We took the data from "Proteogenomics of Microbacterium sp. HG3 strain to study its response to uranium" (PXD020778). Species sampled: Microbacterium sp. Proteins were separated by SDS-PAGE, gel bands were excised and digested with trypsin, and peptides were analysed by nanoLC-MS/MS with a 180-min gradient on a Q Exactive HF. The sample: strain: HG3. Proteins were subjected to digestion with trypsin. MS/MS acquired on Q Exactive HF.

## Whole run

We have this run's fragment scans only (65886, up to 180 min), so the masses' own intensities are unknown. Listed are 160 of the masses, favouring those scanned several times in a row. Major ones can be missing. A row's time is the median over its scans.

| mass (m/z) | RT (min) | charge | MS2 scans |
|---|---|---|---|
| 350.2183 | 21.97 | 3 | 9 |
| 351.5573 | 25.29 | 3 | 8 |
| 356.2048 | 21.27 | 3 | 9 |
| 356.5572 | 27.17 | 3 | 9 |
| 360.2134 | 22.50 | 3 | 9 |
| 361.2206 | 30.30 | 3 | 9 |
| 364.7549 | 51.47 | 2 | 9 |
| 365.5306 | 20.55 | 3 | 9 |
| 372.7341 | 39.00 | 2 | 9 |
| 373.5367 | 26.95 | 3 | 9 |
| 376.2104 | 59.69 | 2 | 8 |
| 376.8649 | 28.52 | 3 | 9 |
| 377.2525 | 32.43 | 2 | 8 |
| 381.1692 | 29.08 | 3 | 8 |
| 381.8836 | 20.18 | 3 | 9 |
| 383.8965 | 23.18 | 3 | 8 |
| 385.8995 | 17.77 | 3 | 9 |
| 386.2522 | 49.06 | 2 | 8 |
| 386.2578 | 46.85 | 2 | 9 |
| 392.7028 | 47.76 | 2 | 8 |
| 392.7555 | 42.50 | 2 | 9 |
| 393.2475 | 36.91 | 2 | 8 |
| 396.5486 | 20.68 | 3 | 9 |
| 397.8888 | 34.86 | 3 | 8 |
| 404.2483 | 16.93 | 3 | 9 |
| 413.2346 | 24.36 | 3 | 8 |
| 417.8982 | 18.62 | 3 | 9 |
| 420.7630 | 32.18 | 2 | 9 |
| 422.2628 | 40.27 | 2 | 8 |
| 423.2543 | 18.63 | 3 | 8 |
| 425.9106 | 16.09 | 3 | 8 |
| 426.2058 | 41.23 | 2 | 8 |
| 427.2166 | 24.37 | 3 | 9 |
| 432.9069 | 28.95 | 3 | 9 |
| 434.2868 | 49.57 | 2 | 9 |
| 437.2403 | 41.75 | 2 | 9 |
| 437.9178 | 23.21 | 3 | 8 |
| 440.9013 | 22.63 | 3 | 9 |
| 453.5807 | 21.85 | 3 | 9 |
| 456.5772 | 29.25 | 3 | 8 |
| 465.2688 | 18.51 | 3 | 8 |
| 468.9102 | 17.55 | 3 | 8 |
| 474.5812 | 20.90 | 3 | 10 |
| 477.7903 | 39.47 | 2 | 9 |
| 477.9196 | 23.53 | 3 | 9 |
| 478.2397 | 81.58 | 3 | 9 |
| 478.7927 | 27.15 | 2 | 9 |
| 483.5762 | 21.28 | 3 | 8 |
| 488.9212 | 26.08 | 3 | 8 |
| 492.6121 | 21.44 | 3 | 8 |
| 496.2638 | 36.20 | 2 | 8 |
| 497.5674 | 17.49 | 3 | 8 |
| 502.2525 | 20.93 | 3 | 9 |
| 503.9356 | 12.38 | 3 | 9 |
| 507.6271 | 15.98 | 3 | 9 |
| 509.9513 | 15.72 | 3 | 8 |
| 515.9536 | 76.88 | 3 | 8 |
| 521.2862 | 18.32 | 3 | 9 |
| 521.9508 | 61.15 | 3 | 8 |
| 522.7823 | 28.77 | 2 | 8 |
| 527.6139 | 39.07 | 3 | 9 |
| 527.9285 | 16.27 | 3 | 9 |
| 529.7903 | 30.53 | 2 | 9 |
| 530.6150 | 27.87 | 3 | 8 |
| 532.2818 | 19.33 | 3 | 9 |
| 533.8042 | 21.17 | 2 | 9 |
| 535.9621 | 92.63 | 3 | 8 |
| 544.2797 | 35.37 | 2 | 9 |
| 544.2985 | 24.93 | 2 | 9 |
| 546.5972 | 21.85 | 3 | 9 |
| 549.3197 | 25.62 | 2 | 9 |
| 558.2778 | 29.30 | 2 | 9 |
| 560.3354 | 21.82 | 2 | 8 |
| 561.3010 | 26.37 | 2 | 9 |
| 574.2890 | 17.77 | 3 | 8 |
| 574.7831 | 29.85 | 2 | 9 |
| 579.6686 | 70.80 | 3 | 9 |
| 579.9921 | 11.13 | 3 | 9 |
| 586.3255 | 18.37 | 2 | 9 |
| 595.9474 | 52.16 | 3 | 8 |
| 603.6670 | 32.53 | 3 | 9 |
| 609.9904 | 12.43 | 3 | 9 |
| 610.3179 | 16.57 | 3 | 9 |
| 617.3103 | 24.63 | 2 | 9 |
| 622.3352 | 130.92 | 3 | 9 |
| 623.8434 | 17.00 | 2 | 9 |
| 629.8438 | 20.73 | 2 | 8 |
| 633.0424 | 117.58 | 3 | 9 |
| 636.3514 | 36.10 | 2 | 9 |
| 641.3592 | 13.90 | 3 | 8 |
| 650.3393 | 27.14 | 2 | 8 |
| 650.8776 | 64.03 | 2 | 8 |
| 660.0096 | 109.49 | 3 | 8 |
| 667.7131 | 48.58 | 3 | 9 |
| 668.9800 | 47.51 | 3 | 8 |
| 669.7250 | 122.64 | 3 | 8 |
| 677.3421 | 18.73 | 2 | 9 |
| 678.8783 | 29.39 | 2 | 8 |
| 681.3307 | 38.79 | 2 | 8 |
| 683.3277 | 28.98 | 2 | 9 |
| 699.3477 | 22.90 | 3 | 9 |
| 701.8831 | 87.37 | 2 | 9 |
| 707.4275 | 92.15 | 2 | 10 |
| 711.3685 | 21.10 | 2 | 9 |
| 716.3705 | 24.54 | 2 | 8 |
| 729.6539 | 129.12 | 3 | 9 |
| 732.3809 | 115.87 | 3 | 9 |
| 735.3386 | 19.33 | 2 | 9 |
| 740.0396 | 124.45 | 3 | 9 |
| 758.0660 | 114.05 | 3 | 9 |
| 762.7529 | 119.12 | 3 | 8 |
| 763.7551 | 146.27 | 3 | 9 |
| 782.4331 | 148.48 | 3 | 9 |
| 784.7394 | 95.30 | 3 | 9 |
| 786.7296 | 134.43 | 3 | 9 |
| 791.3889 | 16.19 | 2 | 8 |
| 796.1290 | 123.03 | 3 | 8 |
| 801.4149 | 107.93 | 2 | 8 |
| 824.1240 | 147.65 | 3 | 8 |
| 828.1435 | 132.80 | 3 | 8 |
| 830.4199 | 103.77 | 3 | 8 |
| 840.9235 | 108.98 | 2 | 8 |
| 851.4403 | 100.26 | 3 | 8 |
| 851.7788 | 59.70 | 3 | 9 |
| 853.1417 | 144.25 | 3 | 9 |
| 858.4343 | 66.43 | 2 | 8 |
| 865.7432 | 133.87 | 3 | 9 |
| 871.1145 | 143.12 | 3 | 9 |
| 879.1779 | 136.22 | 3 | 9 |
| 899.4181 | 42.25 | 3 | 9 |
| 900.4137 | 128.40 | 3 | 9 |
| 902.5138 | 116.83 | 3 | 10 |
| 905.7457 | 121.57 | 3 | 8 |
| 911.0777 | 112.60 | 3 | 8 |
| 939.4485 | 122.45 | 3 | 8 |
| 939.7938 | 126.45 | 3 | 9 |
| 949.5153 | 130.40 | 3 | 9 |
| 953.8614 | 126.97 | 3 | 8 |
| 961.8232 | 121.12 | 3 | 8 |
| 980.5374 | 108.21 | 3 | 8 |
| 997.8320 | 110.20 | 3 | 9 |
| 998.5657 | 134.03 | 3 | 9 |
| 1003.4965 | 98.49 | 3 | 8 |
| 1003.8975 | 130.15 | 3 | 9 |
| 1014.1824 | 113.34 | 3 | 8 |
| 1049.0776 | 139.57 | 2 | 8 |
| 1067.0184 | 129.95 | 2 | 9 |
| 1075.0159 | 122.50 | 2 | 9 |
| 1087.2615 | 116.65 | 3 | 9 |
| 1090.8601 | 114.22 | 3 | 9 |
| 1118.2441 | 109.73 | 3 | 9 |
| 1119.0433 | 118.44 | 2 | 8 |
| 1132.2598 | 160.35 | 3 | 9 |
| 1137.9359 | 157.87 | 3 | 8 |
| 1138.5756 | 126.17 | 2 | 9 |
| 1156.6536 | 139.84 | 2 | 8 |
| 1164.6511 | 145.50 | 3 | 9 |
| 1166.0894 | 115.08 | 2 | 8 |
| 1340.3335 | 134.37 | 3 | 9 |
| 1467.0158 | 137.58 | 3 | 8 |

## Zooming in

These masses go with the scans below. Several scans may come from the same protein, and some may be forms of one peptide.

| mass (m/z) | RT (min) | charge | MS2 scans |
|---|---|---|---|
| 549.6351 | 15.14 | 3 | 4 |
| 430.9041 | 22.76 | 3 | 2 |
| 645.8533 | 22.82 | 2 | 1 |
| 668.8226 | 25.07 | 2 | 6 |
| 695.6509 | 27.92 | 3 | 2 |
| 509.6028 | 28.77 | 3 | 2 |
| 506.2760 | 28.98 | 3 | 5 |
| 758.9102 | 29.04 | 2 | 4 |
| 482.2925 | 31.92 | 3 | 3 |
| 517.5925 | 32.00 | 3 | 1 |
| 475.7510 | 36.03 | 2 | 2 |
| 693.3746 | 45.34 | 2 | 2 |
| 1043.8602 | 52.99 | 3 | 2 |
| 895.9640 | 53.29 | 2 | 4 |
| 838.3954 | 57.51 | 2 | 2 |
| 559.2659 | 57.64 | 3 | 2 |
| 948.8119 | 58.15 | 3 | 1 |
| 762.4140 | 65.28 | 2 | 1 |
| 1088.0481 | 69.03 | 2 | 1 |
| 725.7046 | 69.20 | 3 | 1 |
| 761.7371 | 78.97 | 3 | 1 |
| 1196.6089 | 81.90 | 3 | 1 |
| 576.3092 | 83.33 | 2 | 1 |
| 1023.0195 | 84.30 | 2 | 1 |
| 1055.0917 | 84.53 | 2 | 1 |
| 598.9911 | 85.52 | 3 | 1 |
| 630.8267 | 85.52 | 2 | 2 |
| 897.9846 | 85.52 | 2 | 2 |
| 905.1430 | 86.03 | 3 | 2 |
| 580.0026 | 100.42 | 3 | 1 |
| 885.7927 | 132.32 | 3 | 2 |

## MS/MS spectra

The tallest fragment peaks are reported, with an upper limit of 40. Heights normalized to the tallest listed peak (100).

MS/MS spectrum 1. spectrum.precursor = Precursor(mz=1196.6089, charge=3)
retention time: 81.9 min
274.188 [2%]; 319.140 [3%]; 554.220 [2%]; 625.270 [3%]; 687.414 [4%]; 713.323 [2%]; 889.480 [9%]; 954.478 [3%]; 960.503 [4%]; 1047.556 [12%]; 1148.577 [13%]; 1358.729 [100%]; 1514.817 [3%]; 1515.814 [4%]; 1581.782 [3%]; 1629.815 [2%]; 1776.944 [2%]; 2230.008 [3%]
Potential peptides:
1. ANEGGAAAAAGIKEGDVVTEFNGVPITSASDLTAQVR picked at isotope +1: 0.75
2. ANEGGAAAAAGIKEGDVVTEFN[Deamidated]GVPITSASDLTAQVR: 0.10
Peaks accounted for, assuming the first:
- y2, 274.188
- FNG internal, 319.140
- b7-NH3, 554.220
- b8-NH3, 625.270
- y6, 687.414
- b9, 713.323
- y8, 889.480
- b12, 954.478
- y9, 960.503
- y10, 1047.556
- y11, 1148.577
- y13, 1358.729
- y15, 1514.817
- y15 iso1, 1515.814
- b18, 1581.782

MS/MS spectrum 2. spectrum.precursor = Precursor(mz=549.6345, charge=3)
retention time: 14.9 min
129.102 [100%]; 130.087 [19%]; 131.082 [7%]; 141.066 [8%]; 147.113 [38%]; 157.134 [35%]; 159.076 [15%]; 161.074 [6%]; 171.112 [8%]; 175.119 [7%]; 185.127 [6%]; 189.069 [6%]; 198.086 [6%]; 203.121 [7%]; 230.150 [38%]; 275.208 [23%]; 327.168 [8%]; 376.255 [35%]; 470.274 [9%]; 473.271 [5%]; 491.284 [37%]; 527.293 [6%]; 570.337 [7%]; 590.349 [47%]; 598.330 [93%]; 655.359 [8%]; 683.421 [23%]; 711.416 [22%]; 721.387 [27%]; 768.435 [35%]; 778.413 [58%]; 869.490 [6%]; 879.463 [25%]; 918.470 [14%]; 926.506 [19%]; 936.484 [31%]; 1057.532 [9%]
Potential peptides:
1. ALREQLGTGMVDTKK: 0.99
Source protein: Translation elongation factor Ts (tsf, A0ACD4B1G6, Microbacterium maritypicum)
Peaks accounted for:
- y1-H2O, 129.102
- y1-NH3, 130.087
- GT-CO internal, 131.082
- GT-H2O internal, 141.066
- y1, 147.113
- a2, 157.134
- GT internal, 159.076
- GM-CO internal, 161.074
- LG internal, 171.112
- b2, 185.127
- GM internal, 189.069
- TK internal, 230.150
- y2, 275.208
- y3, 376.255
- b4, 470.274
- y4-H2O, 473.271
- y4, 491.284
- LREQ internal, 527.293
- a5, 570.337
- y5, 590.349
- b5, 598.330
- a6, 683.421
- b6, 711.416
- y6, 721.387
- b7, 768.435
- y7, 778.413
- b8, 869.490
- y8, 879.463
- y9-H2O, 918.470
- b9, 926.506
- y9, 936.484
- b10, 1057.532

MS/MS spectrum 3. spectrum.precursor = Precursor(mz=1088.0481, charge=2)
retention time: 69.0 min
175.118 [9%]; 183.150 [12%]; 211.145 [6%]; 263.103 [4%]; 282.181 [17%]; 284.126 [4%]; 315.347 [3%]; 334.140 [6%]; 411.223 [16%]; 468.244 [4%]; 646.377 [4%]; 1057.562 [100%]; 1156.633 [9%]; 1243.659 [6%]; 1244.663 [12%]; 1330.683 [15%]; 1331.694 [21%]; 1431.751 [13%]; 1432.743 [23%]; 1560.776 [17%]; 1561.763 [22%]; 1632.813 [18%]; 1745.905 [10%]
Potential peptides:
1. FDAPLAETSSVPSVEQTQLR: 0.90
Peaks accounted for:
- y1, 175.118
- PL-CO internal, 183.150
- PL internal, 211.145
- b2, 263.103
- APL internal, 282.181
- DAP internal, 284.126
- b3, 334.140
- PLAE internal, 411.223
- y9, 1057.562
- y10, 1156.633
- y11, 1243.659
- y12, 1330.683
- y12 iso1, 1331.694
- y13, 1431.751
- y13 iso1, 1432.743
- y14, 1560.776

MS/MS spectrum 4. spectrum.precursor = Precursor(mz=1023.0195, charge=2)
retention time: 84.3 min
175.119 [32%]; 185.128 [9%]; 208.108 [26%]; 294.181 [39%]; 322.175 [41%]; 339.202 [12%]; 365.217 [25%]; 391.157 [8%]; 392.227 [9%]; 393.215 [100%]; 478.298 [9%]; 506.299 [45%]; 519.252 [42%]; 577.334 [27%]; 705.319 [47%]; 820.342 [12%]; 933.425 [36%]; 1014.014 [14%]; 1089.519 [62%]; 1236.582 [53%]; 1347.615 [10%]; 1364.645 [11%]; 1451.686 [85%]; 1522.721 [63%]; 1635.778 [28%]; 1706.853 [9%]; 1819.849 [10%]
Potential peptides:
1. QPLALASQFGVIDADAESGR: 0.99
Source protein: Glucose-1-phosphate adenylyltransferase (glgC, A0ACD4BAA2, Microbacterium maritypicum)
Peaks accounted for:
- y1, 175.119
- LA internal, 185.128
- b2-H2O, 208.108
- b3-NH3, 322.175
- b3, 339.202
- b4-H2O, 392.227
- b4-NH3, 393.215
- b5-NH3, 506.299
- y5, 519.252
- b6-NH3, 577.334
- y7, 705.319
- y8, 820.342
- y9, 933.425
- prec-H2O²⁺, 1014.014
- y11, 1089.519
- y12, 1236.582
- y13-NH3, 1347.615
- y13, 1364.645
- y14, 1451.686
- y15, 1522.721
- y16, 1635.778
- y17, 1706.853

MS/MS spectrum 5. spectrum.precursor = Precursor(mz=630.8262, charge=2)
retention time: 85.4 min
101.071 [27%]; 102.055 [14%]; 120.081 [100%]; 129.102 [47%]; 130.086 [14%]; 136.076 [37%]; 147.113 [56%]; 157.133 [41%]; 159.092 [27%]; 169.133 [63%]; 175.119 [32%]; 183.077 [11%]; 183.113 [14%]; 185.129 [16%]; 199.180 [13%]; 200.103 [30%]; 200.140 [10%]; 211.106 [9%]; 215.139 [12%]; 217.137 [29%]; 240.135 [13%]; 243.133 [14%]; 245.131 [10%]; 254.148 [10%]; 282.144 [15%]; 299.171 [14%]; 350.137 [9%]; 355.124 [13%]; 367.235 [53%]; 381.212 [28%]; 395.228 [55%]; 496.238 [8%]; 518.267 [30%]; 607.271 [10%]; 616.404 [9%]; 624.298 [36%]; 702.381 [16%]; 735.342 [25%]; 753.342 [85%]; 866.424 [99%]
Potential peptides:
1. [Gln->pyro-Glu]-QVALLEQDYAK: 0.99
Source protein: Translation elongation factor Ts (tsf, A0ACD4B1G6, Microbacterium maritypicum)
Peaks accounted for:
- immonium Q, 101.071
- immonium E, 102.055
- y1-H2O, 129.102
- y1-NH3, 130.086
- immonium Y, 136.076
- y1, 147.113
- AL-CO internal, 157.133
- a2, 183.113
- AL internal, 185.129
- y2-H2O, 200.140
- b2, 211.106
- LE-CO internal, 215.139
- LE internal, 243.133
- a3, 254.148
- b3, 282.144
- a4, 367.235
- y3, 381.212
- b4, 395.228
- y4, 496.238
- y5-NH3, 607.271
- y5, 624.298
- y6, 753.342
- y7, 866.424

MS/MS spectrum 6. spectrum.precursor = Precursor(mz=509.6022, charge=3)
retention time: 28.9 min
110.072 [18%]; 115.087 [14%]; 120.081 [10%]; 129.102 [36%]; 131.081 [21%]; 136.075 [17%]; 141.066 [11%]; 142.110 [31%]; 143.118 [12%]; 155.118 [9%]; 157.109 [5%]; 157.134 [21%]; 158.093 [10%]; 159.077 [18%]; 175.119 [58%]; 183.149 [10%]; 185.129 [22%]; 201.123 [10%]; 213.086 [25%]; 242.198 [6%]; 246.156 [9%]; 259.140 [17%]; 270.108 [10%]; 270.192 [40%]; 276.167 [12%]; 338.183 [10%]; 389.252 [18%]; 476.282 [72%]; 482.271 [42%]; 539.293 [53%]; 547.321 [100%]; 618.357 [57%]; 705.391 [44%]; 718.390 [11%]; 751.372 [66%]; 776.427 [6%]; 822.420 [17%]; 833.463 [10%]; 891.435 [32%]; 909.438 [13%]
Potential peptides:
1. RLPDGPDASAASLTR: 0.99
Peaks accounted for:
- AS-CO internal, 131.081
- AS-H2O internal, 141.066
- y1-H2O, 157.109
- y1-NH3, 158.093
- AS internal, 159.077
- y1, 175.119
- SL internal, 201.123
- PD internal, 213.086
- a2, 242.198
- y2-NH3, 259.140
- PDG internal, 270.108
- b2, 270.192
- y2, 276.167
- y3, 389.252
- y4, 476.282
- b4, 482.271
- b5, 539.293
- y5, 547.321
- y6, 618.357
- y7, 705.391
- b7, 751.372
- y8, 776.427
- b8, 822.420
- b9-H2O, 891.435
- b9, 909.438

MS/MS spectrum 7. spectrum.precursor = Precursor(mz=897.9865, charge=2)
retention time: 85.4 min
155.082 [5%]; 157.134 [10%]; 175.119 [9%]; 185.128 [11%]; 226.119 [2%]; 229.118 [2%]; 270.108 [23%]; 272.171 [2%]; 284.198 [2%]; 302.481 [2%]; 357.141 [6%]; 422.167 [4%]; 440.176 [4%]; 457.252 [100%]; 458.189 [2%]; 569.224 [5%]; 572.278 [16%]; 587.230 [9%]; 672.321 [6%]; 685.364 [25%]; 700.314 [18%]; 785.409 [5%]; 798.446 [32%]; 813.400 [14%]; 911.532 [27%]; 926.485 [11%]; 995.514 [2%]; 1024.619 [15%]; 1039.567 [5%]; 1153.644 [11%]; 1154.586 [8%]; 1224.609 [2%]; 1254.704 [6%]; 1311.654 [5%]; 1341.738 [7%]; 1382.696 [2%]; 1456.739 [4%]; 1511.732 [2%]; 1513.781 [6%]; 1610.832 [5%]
Potential peptides:
1. LAPGDSTELLILDPQGR: 0.99
Peaks accounted for:
- PG internal, 155.082
- a2, 157.134
- y1, 175.119
- b2, 185.128
- PQ internal, 226.119
- LD internal, 229.118
- PGD internal, 270.108
- PGDS internal, 357.141
- y4, 457.252
- PGDST internal, 458.189
- y5, 572.278
- PGDSTE internal, 587.230
- y6, 685.364
- y7, 798.446
- y8, 911.532
- y9, 1024.619
- y10, 1153.644
- y11, 1254.704
- y12, 1341.738
- y14, 1513.781
- y15, 1610.832

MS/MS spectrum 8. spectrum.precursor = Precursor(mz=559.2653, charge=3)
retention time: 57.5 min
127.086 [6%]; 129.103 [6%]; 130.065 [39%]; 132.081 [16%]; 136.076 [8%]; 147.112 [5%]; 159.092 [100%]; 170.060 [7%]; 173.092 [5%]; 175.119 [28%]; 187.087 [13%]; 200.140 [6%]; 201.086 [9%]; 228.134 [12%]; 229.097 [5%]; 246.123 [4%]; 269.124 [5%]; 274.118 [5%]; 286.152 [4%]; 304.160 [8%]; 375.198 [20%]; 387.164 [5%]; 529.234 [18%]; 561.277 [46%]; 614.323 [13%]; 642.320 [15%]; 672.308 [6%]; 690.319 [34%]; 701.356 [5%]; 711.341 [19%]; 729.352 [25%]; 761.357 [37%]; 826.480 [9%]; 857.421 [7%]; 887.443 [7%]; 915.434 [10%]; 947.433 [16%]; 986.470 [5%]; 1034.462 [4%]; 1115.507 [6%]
Potential peptides:
1. ERENLSWAEWAER: 0.99
Source protein: ROK family protein (F6W70_09005, A0AAD3X4Z5, Microbacterium maritypicum)
Peaks accounted for:
- immonium W, 159.092
- AE-CO internal, 173.092
- y1, 175.119
- NL-CO internal, 200.140
- AE internal, 201.086
- NL internal, 228.134
- SW-CO internal, 246.123
- b2-NH3, 269.124
- SW internal, 274.118
- b2, 286.152
- y2, 304.160
- y3, 375.198
- WAE internal, 387.164
- b4, 529.234
- y4, 561.277
- a5, 614.323
- b5, 642.320
- y5-H2O, 672.308
- y5, 690.319
- a6, 701.356
- b6-H2O, 711.341
- b6, 729.352
- y6, 761.357
- b7, 915.434
- y7, 947.433
- b8, 986.470
- y8, 1034.462
- b9, 1115.507

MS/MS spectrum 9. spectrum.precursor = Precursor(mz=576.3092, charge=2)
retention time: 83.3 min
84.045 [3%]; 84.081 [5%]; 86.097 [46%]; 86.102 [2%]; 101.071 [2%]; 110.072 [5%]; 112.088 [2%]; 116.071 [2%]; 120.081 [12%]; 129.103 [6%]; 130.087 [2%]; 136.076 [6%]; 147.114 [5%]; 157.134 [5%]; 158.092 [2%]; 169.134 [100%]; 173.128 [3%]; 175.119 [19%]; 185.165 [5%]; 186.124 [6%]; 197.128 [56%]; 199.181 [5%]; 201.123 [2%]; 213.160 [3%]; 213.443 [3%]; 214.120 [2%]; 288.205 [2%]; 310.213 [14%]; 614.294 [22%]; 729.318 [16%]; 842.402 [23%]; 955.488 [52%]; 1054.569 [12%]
Potential peptides:
1. PVLLDYFER: 0.99
Source protein: Ribose-phosphate diphosphokinase (NMQ05_06000, A0ACD4B9B2, Microbacterium maritypicum)
Peaks accounted for:
- immonium E-H2O, 84.045
- immonium L/I, 86.097
- immonium R-NH3, 112.088
- immonium F, 120.081
- immonium Y, 136.076
- y1-NH3, 158.092
- a2, 169.134
- y1, 175.119
- VL-CO internal, 185.165
- b2, 197.128
- VL internal, 213.160
- b3, 310.213
- y4, 614.294
- y5, 729.318
- y6, 842.402
- y7, 955.488

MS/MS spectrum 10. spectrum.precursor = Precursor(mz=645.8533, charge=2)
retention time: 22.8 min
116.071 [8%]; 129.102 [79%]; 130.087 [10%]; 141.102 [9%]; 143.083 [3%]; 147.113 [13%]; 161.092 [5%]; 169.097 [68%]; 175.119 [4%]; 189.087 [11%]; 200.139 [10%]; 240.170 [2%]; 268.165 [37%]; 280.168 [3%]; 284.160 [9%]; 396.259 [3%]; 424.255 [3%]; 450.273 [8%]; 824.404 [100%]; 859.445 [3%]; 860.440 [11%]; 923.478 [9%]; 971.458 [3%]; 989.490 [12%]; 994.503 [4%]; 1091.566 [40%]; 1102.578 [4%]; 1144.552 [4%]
Potential peptides:
1. AKPAVPFGGQYR: 0.90
Source protein: Glucose-1-phosphate adenylyltransferase (glgC, A0ACD4BAA2, Microbacterium maritypicum)
Peaks accounted for:
- y1, 175.119
- b2, 200.139
- PAV internal, 268.165
- b3-NH3, 280.168
- KPAV internal, 396.259
- b5-NH3, 450.273
- y7, 824.404
- y8, 923.478
- y9, 994.503
- y10, 1091.566

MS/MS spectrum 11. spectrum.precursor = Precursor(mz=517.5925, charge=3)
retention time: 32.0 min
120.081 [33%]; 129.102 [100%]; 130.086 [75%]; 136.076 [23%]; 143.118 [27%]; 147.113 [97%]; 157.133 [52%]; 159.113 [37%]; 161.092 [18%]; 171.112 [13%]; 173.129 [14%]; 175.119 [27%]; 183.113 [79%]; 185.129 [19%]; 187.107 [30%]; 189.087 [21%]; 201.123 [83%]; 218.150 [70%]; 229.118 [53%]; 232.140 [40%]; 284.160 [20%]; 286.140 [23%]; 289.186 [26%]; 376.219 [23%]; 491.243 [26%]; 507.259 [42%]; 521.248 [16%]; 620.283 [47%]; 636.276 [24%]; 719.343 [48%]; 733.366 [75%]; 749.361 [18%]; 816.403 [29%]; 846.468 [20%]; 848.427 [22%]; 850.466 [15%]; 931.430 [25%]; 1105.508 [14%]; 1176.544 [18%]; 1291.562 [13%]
Potential peptides:
1. LDGINRYPDMSAAK: 0.99
Peaks accounted for:
- y1-H2O, 129.102
- y1-NH3, 130.086
- immonium Y, 136.076
- y1, 147.113
- a2, 201.123
- y2, 218.150
- b2, 229.118
- b3, 286.140
- y3, 289.186
- y4, 376.219
- y5, 507.259
- y7, 719.343

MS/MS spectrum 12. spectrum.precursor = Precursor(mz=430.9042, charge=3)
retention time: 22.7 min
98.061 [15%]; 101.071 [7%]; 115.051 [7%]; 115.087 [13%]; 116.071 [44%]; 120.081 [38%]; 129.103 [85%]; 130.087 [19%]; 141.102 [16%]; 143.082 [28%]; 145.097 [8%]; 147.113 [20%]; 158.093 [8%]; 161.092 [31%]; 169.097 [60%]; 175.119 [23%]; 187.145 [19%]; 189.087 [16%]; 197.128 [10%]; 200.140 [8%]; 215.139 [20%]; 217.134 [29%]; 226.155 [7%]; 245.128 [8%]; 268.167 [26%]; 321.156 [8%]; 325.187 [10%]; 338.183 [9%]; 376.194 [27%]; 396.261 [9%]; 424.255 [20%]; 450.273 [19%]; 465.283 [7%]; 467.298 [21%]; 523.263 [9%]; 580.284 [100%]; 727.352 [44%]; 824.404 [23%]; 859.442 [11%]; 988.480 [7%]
Same neutral mass as scan 10, at another charge and at about the same time. Shared peaks include that scan's b2, y1 and y7.
Potential peptides:
1. AKPAVPFGGQYR: 0.98
Source protein: Glucose-1-phosphate adenylyltransferase (glgC, A0ACD4BAA2, Microbacterium maritypicum)
Peaks accounted for:
- immonium Q, 101.071
- immonium F, 120.081
- y1-NH3, 158.093
- y1, 175.119
- b2, 200.140
- PAV internal, 268.167
- y2-NH3, 321.156
- y2, 338.183
- KPAV internal, 396.261
- b5-NH3, 450.273
- b5, 467.298
- y4, 523.263
- y5, 580.284
- y6, 727.352
- y7, 824.404

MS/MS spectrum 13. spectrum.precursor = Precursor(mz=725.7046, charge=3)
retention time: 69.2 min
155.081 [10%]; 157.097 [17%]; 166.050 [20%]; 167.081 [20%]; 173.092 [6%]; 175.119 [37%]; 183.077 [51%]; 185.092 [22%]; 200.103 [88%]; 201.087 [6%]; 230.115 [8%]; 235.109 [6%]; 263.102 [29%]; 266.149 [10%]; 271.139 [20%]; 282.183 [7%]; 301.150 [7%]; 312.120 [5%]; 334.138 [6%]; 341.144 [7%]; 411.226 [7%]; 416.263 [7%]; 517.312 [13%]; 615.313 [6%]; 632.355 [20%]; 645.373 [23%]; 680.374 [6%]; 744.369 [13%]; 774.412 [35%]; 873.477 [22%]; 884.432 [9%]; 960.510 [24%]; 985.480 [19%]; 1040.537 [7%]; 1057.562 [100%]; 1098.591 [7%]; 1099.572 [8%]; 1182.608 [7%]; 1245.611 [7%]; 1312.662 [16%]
The same neutral mass as scan 3, at another charge and at about the same time. Shared peaks include that scan's b2, b3, y1 and y9.
Potential peptides:
1. FDAPLAETSSVPSVEQTQLR: 0.99
Peaks accounted for:
- PS-CO internal, 157.097
- PS-H2O internal, 167.081
- AE-CO internal, 173.092
- y1, 175.119
- AE-H2O internal, 183.077
- PS internal, 185.092
- AE internal, 201.087
- QT internal, 230.115
- a2, 235.109
- b2, 263.102
- APL internal, 282.183
- b3, 334.138
- PLAE internal, 411.226
- y3, 416.263
- y4, 517.312
- b6, 615.313
- y5, 645.373
- y6, 774.412
- y7, 873.477
- y8, 960.510
- y9-NH3, 1040.537
- y9, 1057.562

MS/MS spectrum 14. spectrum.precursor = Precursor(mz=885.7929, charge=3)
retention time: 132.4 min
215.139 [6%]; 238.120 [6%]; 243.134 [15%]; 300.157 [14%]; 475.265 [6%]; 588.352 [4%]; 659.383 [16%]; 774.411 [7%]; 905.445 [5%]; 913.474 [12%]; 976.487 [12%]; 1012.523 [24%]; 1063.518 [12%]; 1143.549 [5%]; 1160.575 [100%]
Potential peptides:
1. IEVNTELNVLADAIPSAMDALSVGGR: 0.90
Peaks accounted for:
- a2, 215.139
- b2, 243.134
- LAD internal, 300.157
- y5, 475.265
- y6, 588.352
- y7, 659.383
- y8, 774.411
- y9, 905.445
- b8, 913.474
- y10, 976.487
- b9, 1012.523
- y11, 1063.518
- y12-NH3, 1143.549
- y12, 1160.575

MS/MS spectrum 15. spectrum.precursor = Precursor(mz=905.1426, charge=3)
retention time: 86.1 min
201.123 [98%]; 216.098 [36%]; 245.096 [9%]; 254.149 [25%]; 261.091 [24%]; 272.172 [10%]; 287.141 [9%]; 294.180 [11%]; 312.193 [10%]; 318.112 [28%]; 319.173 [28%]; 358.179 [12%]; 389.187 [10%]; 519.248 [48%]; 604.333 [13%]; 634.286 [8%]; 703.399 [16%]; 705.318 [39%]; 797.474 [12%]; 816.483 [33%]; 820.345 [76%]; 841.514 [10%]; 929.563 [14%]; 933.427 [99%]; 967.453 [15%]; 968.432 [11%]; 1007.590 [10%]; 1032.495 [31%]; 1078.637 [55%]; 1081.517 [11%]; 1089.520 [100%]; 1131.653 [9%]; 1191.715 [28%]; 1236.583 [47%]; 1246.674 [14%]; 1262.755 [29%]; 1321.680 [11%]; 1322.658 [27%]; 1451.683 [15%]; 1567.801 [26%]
Compared with scan 4, this peptide measures about 668.38 Da heavier. Shared peaks include that scan's y5, y7, y8, y9, y11, y12 and y14. Moved by the same mass: that scan's b3 to 1007.590 (b10 here).
Potential peptides:
1. ATVAGIRQPLALASQFGVIDADAESGR: 0.90
Source protein: Glucose-1-phosphate adenylyltransferase (glgC, A0ACD4BAA2, Microbacterium maritypicum)
Peaks accounted for:
- TV internal, 201.123
- y4-NH3²⁺, 216.098
- b3-H2O, 254.149
- y3, 319.173
- y5, 519.248
- y6, 634.286
- y7, 705.318
- b8, 797.474
- y8, 820.345
- y9, 933.427
- b10, 1007.590
- y10, 1032.495
- b11, 1078.637
- y11, 1089.520
- b12, 1191.715
- y12, 1236.583
- b13, 1262.755
- y26²⁺, 1321.680
- y14, 1451.683

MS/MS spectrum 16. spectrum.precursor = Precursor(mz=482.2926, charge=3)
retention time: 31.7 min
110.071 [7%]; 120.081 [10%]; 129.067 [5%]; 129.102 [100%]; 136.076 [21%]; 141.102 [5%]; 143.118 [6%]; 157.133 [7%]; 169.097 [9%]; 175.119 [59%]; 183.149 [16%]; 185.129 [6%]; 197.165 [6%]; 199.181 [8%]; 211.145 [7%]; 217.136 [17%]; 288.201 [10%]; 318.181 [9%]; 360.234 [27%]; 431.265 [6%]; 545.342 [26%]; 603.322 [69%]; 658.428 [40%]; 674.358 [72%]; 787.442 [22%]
Potential peptides:
1. KVFGIILAGGEGKR: 0.90
Source protein: Glucose-1-phosphate adenylyltransferase (glgC, A0ACD4BAA2, Microbacterium maritypicum)
Peaks accounted for:
- immonium F, 120.081
- AG internal, 129.067
- LA-CO internal, 157.133
- y1, 175.119
- LA internal, 185.129
- b2-NH3, 211.145
- FGI internal, 318.181
- y3, 360.234
- FGII internal, 431.265
- b5, 545.342
- y6, 603.322
- b6, 658.428
- y7, 674.358
- y8, 787.442

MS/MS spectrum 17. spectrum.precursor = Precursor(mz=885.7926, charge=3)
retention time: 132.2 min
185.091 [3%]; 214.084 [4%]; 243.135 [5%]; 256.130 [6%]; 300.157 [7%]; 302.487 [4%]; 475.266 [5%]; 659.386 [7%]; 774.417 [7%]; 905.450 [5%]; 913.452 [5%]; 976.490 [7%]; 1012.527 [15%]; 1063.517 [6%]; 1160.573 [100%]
Same precursor as scan 14 and at about the same time. The peaks in common include that scan's b9, y5, y7, y8, y9, y10, y11 and y12.
Potential peptides:
1. IEVNTELNVLADAIPSAMDALSVGGR: 0.90
Peaks accounted for:
- PS internal, 185.091
- b2, 243.135
- PSA internal, 256.130
- LAD internal, 300.157
- y5, 475.266
- y7, 659.386
- y8, 774.417
- y9, 905.450
- b8, 913.452
- y10, 976.490
- b9, 1012.527
- y11, 1063.517
- y12, 1160.573

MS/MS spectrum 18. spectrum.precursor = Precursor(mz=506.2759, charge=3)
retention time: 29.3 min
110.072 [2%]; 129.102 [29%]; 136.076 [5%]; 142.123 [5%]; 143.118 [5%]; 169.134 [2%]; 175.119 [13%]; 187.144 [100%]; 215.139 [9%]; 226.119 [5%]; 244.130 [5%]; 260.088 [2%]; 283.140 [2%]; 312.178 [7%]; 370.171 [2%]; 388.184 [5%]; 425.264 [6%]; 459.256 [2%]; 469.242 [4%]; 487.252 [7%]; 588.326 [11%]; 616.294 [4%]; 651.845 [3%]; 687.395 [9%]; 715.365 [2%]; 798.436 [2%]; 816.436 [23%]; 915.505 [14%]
Potential peptides:
1. TISGDKVEVYLHR: 0.99
Source protein: Translation elongation factor Ts (tsf, A0ACD4B1G6, Microbacterium maritypicum)
Peaks accounted for:
- immonium H, 110.072
- immonium Y, 136.076
- y1, 175.119
- a2, 187.144
- b2, 215.139
- DK internal, 244.130
- SGD internal, 260.088
- y2, 312.178
- SGDK internal, 388.184
- y3, 425.264
- y4, 588.326
- y11²⁺, 651.845
- y5, 687.395
- y6, 816.436
- y7, 915.505

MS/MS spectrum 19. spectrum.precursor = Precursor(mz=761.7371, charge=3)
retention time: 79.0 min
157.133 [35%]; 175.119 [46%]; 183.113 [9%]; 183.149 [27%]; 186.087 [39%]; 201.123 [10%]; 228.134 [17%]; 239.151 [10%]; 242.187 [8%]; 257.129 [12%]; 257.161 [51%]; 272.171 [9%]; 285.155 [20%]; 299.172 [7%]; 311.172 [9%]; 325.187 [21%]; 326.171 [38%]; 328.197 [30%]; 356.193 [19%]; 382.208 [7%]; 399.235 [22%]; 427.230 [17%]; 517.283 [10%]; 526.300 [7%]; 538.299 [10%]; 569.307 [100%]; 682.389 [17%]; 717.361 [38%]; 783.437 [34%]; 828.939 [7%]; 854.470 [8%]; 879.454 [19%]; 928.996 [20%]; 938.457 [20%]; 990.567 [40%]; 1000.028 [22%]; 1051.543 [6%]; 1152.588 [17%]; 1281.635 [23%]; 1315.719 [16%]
Potential peptides:
1. GAGVAAVTGALGALTLQDAEGRER: 0.90
Peaks accounted for:
- y1, 175.119
- b3, 186.087
- AGV internal, 228.134
- a4, 257.161
- b4, 285.155
- AGVA internal, 299.172
- a5, 328.197
- b5, 356.193
- a6, 399.235
- b6, 427.230
- y4, 517.283
- b7, 526.300
- y6, 717.361
- y16²⁺, 828.939
- y17²⁺, 879.454
- y18²⁺, 928.996
- y20²⁺, 1000.028

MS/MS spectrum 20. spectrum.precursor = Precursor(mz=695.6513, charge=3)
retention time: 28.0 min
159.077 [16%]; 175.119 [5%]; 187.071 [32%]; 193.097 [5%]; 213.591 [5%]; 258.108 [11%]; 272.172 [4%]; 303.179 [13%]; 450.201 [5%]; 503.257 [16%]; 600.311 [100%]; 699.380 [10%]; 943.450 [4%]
Potential peptides:
1. GEAGYYDMKQNEVPGSSPR: 0.90
Source protein: Glucose-1-phosphate adenylyltransferase (glgC, A0ACD4BAA2, Microbacterium maritypicum)
Peaks accounted for:
- a2, 159.077
- y1, 175.119
- b2, 187.071
- b3, 258.108
- y2, 272.172
- y5, 503.257
- y6, 600.311
- y7, 699.380

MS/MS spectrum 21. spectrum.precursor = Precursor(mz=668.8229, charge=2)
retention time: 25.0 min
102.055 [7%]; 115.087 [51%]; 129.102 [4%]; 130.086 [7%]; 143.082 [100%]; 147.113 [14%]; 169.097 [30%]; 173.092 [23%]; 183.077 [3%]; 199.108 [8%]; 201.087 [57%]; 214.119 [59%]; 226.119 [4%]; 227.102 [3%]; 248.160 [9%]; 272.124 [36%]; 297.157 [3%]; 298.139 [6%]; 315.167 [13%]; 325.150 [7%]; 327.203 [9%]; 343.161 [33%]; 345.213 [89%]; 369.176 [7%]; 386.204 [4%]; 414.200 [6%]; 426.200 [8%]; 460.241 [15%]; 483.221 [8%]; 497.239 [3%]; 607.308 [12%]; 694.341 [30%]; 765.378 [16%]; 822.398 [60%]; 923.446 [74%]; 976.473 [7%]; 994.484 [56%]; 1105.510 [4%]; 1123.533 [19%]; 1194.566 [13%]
Potential peptides:
1. AAAEATGASFDPTK: 0.99
Peaks accounted for:
- immonium E, 102.055
- a2, 115.087
- y1-H2O, 129.102
- y1-NH3, 130.086
- b2, 143.082
- y1, 147.113
- AT internal, 173.092
- AE-H2O internal, 183.077
- PT internal, 199.108
- AE internal, 201.087
- b3, 214.119
- y2, 248.160
- AAE internal, 272.124
- a4, 315.167
- b4-H2O, 325.150
- y3-H2O, 327.203
- b4, 343.161
- y3, 345.213
- a5, 386.204
- b5, 414.200
- y4, 460.241
- b6-H2O, 497.239
- y5, 607.308
- y6, 694.341
- y7, 765.378
- y8, 822.398
- y9, 923.446
- y10-H2O, 976.473
- y10, 994.484
- y11-H2O, 1105.510
- y11, 1123.533
- y12, 1194.566

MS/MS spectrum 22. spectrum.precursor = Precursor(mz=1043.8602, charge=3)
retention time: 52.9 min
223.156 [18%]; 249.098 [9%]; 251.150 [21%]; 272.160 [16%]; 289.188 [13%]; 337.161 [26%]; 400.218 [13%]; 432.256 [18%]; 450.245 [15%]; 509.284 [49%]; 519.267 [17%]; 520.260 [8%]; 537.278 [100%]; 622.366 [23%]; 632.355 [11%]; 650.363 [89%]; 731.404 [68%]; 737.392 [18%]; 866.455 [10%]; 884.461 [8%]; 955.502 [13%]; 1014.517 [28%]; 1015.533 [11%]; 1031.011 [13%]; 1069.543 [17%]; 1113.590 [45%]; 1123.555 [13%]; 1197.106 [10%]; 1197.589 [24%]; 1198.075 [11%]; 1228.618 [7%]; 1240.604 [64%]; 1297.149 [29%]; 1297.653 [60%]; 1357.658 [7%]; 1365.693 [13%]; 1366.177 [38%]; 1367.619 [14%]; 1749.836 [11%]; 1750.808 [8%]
Potential peptides:
1. SIAQHISFANPSYLSREDVPADAVEKER: 0.99
Source protein: Translation elongation factor Ts (tsf, A0ACD4B1G6, Microbacterium maritypicum)
Peaks accounted for:
- HI-CO internal, 223.156
- HI internal, 251.150
- b3, 272.160
- AQH internal, 337.161
- b4, 400.218
- y3, 432.256
- IAQH internal, 450.245
- a5, 509.284
- b5-H2O, 519.267
- b5, 537.278
- a6, 622.366
- b6-H2O, 632.355
- b6, 650.363
- y6, 731.404
- b7, 737.392
- b8-H2O, 866.455
- b8, 884.461
- b9, 955.502
- y9, 1014.517
- y18²⁺, 1031.011
- b10, 1069.543
- y10, 1113.590
- y20²⁺, 1123.555
- y11, 1228.618
- y22²⁺, 1240.604
- y23²⁺, 1297.149
- y23²⁺ iso1, 1297.653
- y12, 1357.658

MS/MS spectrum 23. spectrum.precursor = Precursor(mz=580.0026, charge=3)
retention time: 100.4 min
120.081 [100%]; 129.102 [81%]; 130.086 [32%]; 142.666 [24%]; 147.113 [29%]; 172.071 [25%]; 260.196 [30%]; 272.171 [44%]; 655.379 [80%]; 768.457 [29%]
Potential peptides:
1. VDKILVGGGMLFTFLK: 0.90
Peaks accounted for:
- immonium F, 120.081
- y1-H2O, 129.102
- y1-NH3, 130.086
- y1, 147.113
- GGG internal, 172.071
- y2, 260.196
- y5, 655.379
- y6, 768.457

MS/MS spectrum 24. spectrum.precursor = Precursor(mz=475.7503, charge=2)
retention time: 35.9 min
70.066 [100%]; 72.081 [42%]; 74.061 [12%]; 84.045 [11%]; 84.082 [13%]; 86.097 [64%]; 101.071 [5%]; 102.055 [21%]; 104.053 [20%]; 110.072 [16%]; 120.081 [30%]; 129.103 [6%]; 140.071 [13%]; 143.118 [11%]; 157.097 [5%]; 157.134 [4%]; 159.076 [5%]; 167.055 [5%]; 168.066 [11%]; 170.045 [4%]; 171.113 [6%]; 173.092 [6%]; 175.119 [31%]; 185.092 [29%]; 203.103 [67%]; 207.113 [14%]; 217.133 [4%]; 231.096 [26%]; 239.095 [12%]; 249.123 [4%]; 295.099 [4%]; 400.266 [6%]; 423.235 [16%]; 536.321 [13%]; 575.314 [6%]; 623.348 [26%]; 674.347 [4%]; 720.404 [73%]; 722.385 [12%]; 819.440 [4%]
Potential peptides:
1. TEPSIFTR: 0.99
Peaks accounted for:
- immonium P, 70.066
- a1, 74.061
- immonium E-H2O, 84.045
- immonium L/I, 86.097
- immonium E, 102.055
- immonium F, 120.081
- PS-CO internal, 157.097
- y1, 175.119
- PS internal, 185.092
- a2, 203.103
- b2, 231.096
- FT internal, 249.123
- y3, 423.235
- y4, 536.321
- y5, 623.348
- y6, 720.404

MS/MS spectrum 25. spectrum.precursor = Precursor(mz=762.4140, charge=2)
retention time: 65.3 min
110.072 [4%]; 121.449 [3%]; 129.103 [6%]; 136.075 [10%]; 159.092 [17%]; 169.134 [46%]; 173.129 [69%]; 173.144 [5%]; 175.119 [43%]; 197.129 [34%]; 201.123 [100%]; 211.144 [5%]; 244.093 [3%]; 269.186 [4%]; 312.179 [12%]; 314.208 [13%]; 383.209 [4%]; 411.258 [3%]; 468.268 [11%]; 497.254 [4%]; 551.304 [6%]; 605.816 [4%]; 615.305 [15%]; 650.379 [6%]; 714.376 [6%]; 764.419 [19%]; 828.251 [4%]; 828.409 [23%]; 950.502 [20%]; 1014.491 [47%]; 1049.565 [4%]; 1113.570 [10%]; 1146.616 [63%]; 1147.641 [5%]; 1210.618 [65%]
Potential peptides:
1. SLLPVWNVM[Oxidation]GVHR: 0.99
Source protein: Chlorite dismutase family protein (NMQ05_16305, A0ACD4B4R4, Microbacterium maritypicum)
Peaks accounted for:
- immonium H, 110.072
- immonium W, 159.092
- PV-CO internal, 169.134
- a2, 173.129
- y1, 175.119
- PV internal, 197.129
- b2, 201.123
- LP internal, 211.144
- y2, 312.179
- b3, 314.208
- PVW internal, 383.209
- b4, 411.258
- y4, 468.268
- PVWN internal, 497.254
- y5-CH4SO, 551.304
- y10²⁺, 605.816
- y5, 615.305
- y6-CH4SO, 650.379
- y6, 714.376
- y7-CH4SO, 764.419
- y7, 828.409
- y8-CH4SO, 950.502
- y8, 1014.491
- y9-CH4SO, 1049.565
- b10, 1113.570
- y10-CH4SO, 1146.616
- y10, 1210.618

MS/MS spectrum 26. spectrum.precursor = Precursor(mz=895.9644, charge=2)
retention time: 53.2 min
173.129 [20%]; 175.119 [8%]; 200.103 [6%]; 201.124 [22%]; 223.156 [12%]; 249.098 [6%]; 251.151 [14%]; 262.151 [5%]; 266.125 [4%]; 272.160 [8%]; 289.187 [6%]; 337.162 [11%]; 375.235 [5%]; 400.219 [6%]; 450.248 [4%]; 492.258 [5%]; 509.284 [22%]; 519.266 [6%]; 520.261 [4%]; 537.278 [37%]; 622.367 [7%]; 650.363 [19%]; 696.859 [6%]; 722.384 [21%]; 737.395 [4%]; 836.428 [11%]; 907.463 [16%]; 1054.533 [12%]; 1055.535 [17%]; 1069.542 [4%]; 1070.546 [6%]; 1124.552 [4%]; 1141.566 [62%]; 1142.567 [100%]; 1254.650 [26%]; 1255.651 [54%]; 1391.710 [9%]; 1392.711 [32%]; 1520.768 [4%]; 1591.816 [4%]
Compared with scan 22, this peptide measures about 1338.64 Da lighter. Recurring here: scan 22's b3, b4, b5, b6, b7 and b10.
Potential peptides:
1. SIAQHISFANPSYLSR: 0.99
Source protein: Translation elongation factor Ts (tsf, A0ACD4B1G6, Microbacterium maritypicum)
Peaks accounted for:
- a2, 173.129
- y1, 175.119
- AQ internal, 200.103
- b2, 201.124
- HI-CO internal, 223.156
- HI internal, 251.151
- y2, 262.151
- QH internal, 266.125
- b3, 272.160
- AQH internal, 337.162
- y3, 375.235
- b4, 400.219
- IAQH internal, 450.248
- a5, 509.284
- b5-H2O, 519.266
- b5, 537.278
- a6, 622.367
- b6, 650.363
- y6, 722.384
- b7, 737.395
- y7, 836.428
- y8, 907.463
- y9, 1054.533
- b10, 1069.542
- y10, 1141.566
- y11, 1254.650
- y12, 1391.710

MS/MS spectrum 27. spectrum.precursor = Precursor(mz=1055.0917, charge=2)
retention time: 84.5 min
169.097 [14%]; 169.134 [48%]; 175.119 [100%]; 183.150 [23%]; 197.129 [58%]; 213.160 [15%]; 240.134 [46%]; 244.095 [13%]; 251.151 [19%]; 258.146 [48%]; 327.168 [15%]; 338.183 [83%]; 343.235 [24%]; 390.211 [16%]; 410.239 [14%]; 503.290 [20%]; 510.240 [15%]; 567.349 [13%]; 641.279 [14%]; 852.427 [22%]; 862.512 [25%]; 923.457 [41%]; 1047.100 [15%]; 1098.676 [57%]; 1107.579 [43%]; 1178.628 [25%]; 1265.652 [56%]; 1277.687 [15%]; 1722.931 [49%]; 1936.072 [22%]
Potential peptides:
1. ISGLPVVDDDGRLVGIITNR: 0.90
Peaks accounted for:
- y1, 175.119
- b3-H2O, 240.134
- b3, 258.146
- y3, 390.211
- y4, 503.290
- b6, 567.349
- PVVDDD internal, 641.279
- y10, 1098.676

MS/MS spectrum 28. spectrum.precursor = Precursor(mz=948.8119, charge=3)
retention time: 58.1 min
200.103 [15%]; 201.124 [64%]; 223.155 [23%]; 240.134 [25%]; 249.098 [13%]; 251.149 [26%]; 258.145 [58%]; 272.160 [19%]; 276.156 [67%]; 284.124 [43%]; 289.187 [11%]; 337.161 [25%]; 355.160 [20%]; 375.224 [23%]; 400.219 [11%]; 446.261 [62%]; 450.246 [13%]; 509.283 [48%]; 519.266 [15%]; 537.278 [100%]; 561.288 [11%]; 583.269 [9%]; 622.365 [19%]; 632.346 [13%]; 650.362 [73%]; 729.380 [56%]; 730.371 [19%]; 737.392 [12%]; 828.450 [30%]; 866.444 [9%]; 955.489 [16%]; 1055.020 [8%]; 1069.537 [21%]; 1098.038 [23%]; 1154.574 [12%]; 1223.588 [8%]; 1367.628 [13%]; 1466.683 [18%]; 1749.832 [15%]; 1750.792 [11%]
Relative to scan 22, this peptide measures about 285.14 Da lighter. The peaks in common include that scan's b3, b4, b5, b6, b7 and b10. Shifted by that mass, divided by the ion's charge: that scan's y6 to 446.261 (y4 here), y9 to 729.380 (y7 here), y10 to 828.450 (y8 here), y22²⁺ to 1098.038 (y20²⁺ here), y23²⁺ to 1154.574 (y21²⁺ here).
Potential peptides:
1. SIAQHISFANPSYLSREDVPADAVEK: 0.99
Source protein: Translation elongation factor Ts (tsf, A0ACD4B1G6, Microbacterium maritypicum)
Peaks accounted for:
- AQ internal, 200.103
- b2, 201.124
- HI-CO internal, 223.155
- HI internal, 251.149
- y2-H2O, 258.145
- b3, 272.160
- y2, 276.156
- PAD internal, 284.124
- AQH internal, 337.161
- PADA internal, 355.160
- y3, 375.224
- b4, 400.219
- y4, 446.261
- IAQH internal, 450.246
- a5, 509.283
- b5-H2O, 519.266
- b5, 537.278
- y5, 561.288
- PADAVE internal, 583.269
- a6, 622.365
- b6-H2O, 632.346
- b6, 650.362
- y7, 729.380
- b7, 737.392
- y8, 828.450
- b8-H2O, 866.444
- b10, 1069.537
- y20²⁺, 1098.038
- y21²⁺, 1154.574

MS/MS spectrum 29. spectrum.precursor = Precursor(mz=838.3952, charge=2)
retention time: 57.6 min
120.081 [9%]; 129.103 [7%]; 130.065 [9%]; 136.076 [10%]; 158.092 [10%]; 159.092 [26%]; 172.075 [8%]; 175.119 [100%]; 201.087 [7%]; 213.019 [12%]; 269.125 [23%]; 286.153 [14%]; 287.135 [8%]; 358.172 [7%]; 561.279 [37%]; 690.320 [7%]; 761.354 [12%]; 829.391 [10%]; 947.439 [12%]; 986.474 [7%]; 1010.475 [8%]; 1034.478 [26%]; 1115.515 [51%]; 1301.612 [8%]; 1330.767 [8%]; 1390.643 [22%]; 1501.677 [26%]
Same neutral mass as scan 8, at another charge and at about the same time. The peaks in common include that scan's b8, b9, y1, y4, y5, y6, y7 and y8.
Potential peptides:
1. ERENLSWAEWAER: 0.99
Source protein: ROK family protein (F6W70_09005, A0AAD3X4Z5, Microbacterium maritypicum)
Peaks accounted for:
- y1-NH3, 158.092
- immonium W, 159.092
- y1, 175.119
- AE internal, 201.087
- b2-NH3, 269.125
- b2, 286.153
- y2-NH3, 287.135
- y3-NH3, 358.172
- y4, 561.279
- y5, 690.320
- y6, 761.354
- prec-H2O²⁺, 829.391
- y7, 947.439
- b8, 986.474
- y8, 1034.478
- b9, 1115.515
- b10, 1301.612
- y11, 1390.643
- b12, 1501.677

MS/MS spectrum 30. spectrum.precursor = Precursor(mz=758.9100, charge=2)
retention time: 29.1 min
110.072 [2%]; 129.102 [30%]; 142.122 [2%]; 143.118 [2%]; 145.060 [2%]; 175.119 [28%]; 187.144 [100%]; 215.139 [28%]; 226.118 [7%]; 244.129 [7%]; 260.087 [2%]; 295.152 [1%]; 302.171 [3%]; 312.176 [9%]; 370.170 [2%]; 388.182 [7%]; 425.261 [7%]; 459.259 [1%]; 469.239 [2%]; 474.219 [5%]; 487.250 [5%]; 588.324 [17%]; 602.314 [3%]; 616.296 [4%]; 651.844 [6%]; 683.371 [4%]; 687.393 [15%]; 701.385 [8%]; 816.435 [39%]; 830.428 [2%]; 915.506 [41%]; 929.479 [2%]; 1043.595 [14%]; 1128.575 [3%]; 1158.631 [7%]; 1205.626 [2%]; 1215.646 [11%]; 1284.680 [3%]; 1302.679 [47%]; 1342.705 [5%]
Same neutral mass as scan 18, in a different charge state and at about the same time. Shared peaks include scan 18's y1, y2, y3, y4, y5, y6, y7 and y11²⁺.
Potential peptides:
1. TISGDKVEVYLHR: 0.99
Source protein: Translation elongation factor Ts (tsf, A0ACD4B1G6, Microbacterium maritypicum)
Peaks accounted for:
- immonium H, 110.072
- SG internal, 145.060
- y1, 175.119
- a2, 187.144
- b2, 215.139
- DK internal, 244.129
- SGD internal, 260.087
- y2-NH3, 295.152
- b3, 302.171
- y2, 312.176
- SGDK internal, 388.182
- y3, 425.261
- b5, 474.219
- y4, 588.324
- b6, 602.314
- y11²⁺, 651.844
- b7-H2O, 683.371
- y5, 687.393
- b7, 701.385
- y6, 816.435
- b8, 830.428
- y7, 915.506
- y8, 1043.595
- y9, 1158.631
- b11, 1205.626
- y10, 1215.646
- y11-H2O, 1284.680
- y11, 1302.679
- b12, 1342.705

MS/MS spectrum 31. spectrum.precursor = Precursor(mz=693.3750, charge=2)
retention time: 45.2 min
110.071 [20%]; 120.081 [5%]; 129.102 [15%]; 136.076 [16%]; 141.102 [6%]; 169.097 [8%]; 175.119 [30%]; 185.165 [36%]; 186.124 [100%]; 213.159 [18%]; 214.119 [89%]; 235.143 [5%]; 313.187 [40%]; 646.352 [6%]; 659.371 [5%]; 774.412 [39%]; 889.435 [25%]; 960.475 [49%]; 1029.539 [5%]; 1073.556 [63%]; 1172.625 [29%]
Potential peptides:
1. NVVLADGATVGVDR: 0.99
Source protein: Glucose-1-phosphate adenylyltransferase (glgC, A0ACD4BAA2, Microbacterium maritypicum)
Peaks accounted for:
- y1, 175.119
- VL-CO internal, 185.165
- a2, 186.124
- VL internal, 213.159
- b2, 214.119
- b3, 313.187
- y6, 646.352
- y8, 774.412
- y9, 889.435
- y10, 960.475
- y11, 1073.556
- y12, 1172.625

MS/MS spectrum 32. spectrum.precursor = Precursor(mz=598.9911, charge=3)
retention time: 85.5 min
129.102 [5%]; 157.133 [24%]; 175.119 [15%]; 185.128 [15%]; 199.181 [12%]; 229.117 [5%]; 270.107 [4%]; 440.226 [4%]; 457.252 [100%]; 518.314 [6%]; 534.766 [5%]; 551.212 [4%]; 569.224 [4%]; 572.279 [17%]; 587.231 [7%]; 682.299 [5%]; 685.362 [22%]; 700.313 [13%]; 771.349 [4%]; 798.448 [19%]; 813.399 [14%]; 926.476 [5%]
The same neutral mass as scan 7, in a different charge state and at about the same time. The peaks in common include that scan's b2, y1, y4, y5, y6 and y7.
Potential peptides:
1. LAPGDSTELLILDPQGR: 0.90
Peaks accounted for:
- a2, 157.133
- y1, 175.119
- b2, 185.128
- LD internal, 229.117
- PGD internal, 270.107
- y4-NH3, 440.226
- y4, 457.252
- y5, 572.279
- PGDSTE internal, 587.231
- y6, 685.362
- b8, 771.349
- y7, 798.448

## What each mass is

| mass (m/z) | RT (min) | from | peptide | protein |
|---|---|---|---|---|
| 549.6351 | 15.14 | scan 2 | ALREQLGTGMVDTKK | tsf |
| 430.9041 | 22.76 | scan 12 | AKPAVPFGGQYR | glgC |
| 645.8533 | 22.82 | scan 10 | AKPAVPFGGQYR | glgC |
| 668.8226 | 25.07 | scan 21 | AAAEATGASFDPTK | - |
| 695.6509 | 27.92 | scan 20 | GEAGYYDMKQNEVPGSSPR | glgC |
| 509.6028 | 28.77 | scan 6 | RLPDGPDASAASLTR | - |
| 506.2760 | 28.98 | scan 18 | TISGDKVEVYLHR | tsf |
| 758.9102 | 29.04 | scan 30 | TISGDKVEVYLHR | tsf |
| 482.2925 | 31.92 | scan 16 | KVFGIILAGGEGKR | glgC |
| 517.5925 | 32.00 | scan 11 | LDGINRYPDMSAAK | - |
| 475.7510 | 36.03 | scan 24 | TEPSIFTR | - |
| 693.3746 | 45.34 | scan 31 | NVVLADGATVGVDR | glgC |
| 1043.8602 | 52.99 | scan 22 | SIAQHISFANPSYLSREDVPADAVEKER | tsf |
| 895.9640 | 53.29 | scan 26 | SIAQHISFANPSYLSR | tsf |
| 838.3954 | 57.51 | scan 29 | ERENLSWAEWAER | ROK family protein (A0AAD3X4Z5) |
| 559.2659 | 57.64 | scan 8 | ERENLSWAEWAER | ROK family protein (A0AAD3X4Z5) |
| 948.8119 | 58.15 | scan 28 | SIAQHISFANPSYLSREDVPADAVEK | tsf |
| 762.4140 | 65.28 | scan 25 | SLLPVWNVM[Oxidation]GVHR | Chlorite dismutase family protein (A0ACD4B4R4) |
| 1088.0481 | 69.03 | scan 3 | FDAPLAETSSVPSVEQTQLR | - |
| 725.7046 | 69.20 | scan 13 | FDAPLAETSSVPSVEQTQLR | - |
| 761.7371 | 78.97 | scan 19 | GAGVAAVTGALGALTLQDAEGRER | - |
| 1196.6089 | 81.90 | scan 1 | ANEGGAAAAAGIKEGDVVTEFNGVPITSASDLTAQVR picked at isotope +1 (uncertain) | - |
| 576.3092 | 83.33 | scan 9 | PVLLDYFER | Ribose-phosphate diphosphokinase (A0ACD4B9B2) |
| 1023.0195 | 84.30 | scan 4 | QPLALASQFGVIDADAESGR | glgC |
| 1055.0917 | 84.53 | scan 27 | ISGLPVVDDDGRLVGIITNR | - |
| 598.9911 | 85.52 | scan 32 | LAPGDSTELLILDPQGR | - |
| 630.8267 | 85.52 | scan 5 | [Gln->pyro-Glu]-QVALLEQDYAK | tsf |
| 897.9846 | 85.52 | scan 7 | LAPGDSTELLILDPQGR | - |
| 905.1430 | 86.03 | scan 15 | ATVAGIRQPLALASQFGVIDADAESGR | glgC |
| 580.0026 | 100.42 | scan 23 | VDKILVGGGMLFTFLK | - |
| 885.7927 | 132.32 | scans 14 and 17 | IEVNTELNVLADAIPSAMDALSVGGR | - |

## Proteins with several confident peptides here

- Scans 2, 5, 18, 22, 26, 28 and 30: 6 peptides of Translation elongation factor Ts (tsf, A0ACD4B1G6, Microbacterium maritypicum). These scans cover residues 11-25, 143-155, 180-207 and 238-248 of its 275 residues.
- Scans 4, 10, 12, 15, 16, 20 and 31: 6 peptides of Glucose-1-phosphate adenylyltransferase (glgC, A0ACD4BAA2, Microbacterium maritypicum). These scans cover residues 6-19, 28-39, 148-174, 238-256 and 374-387 of its 413 residues.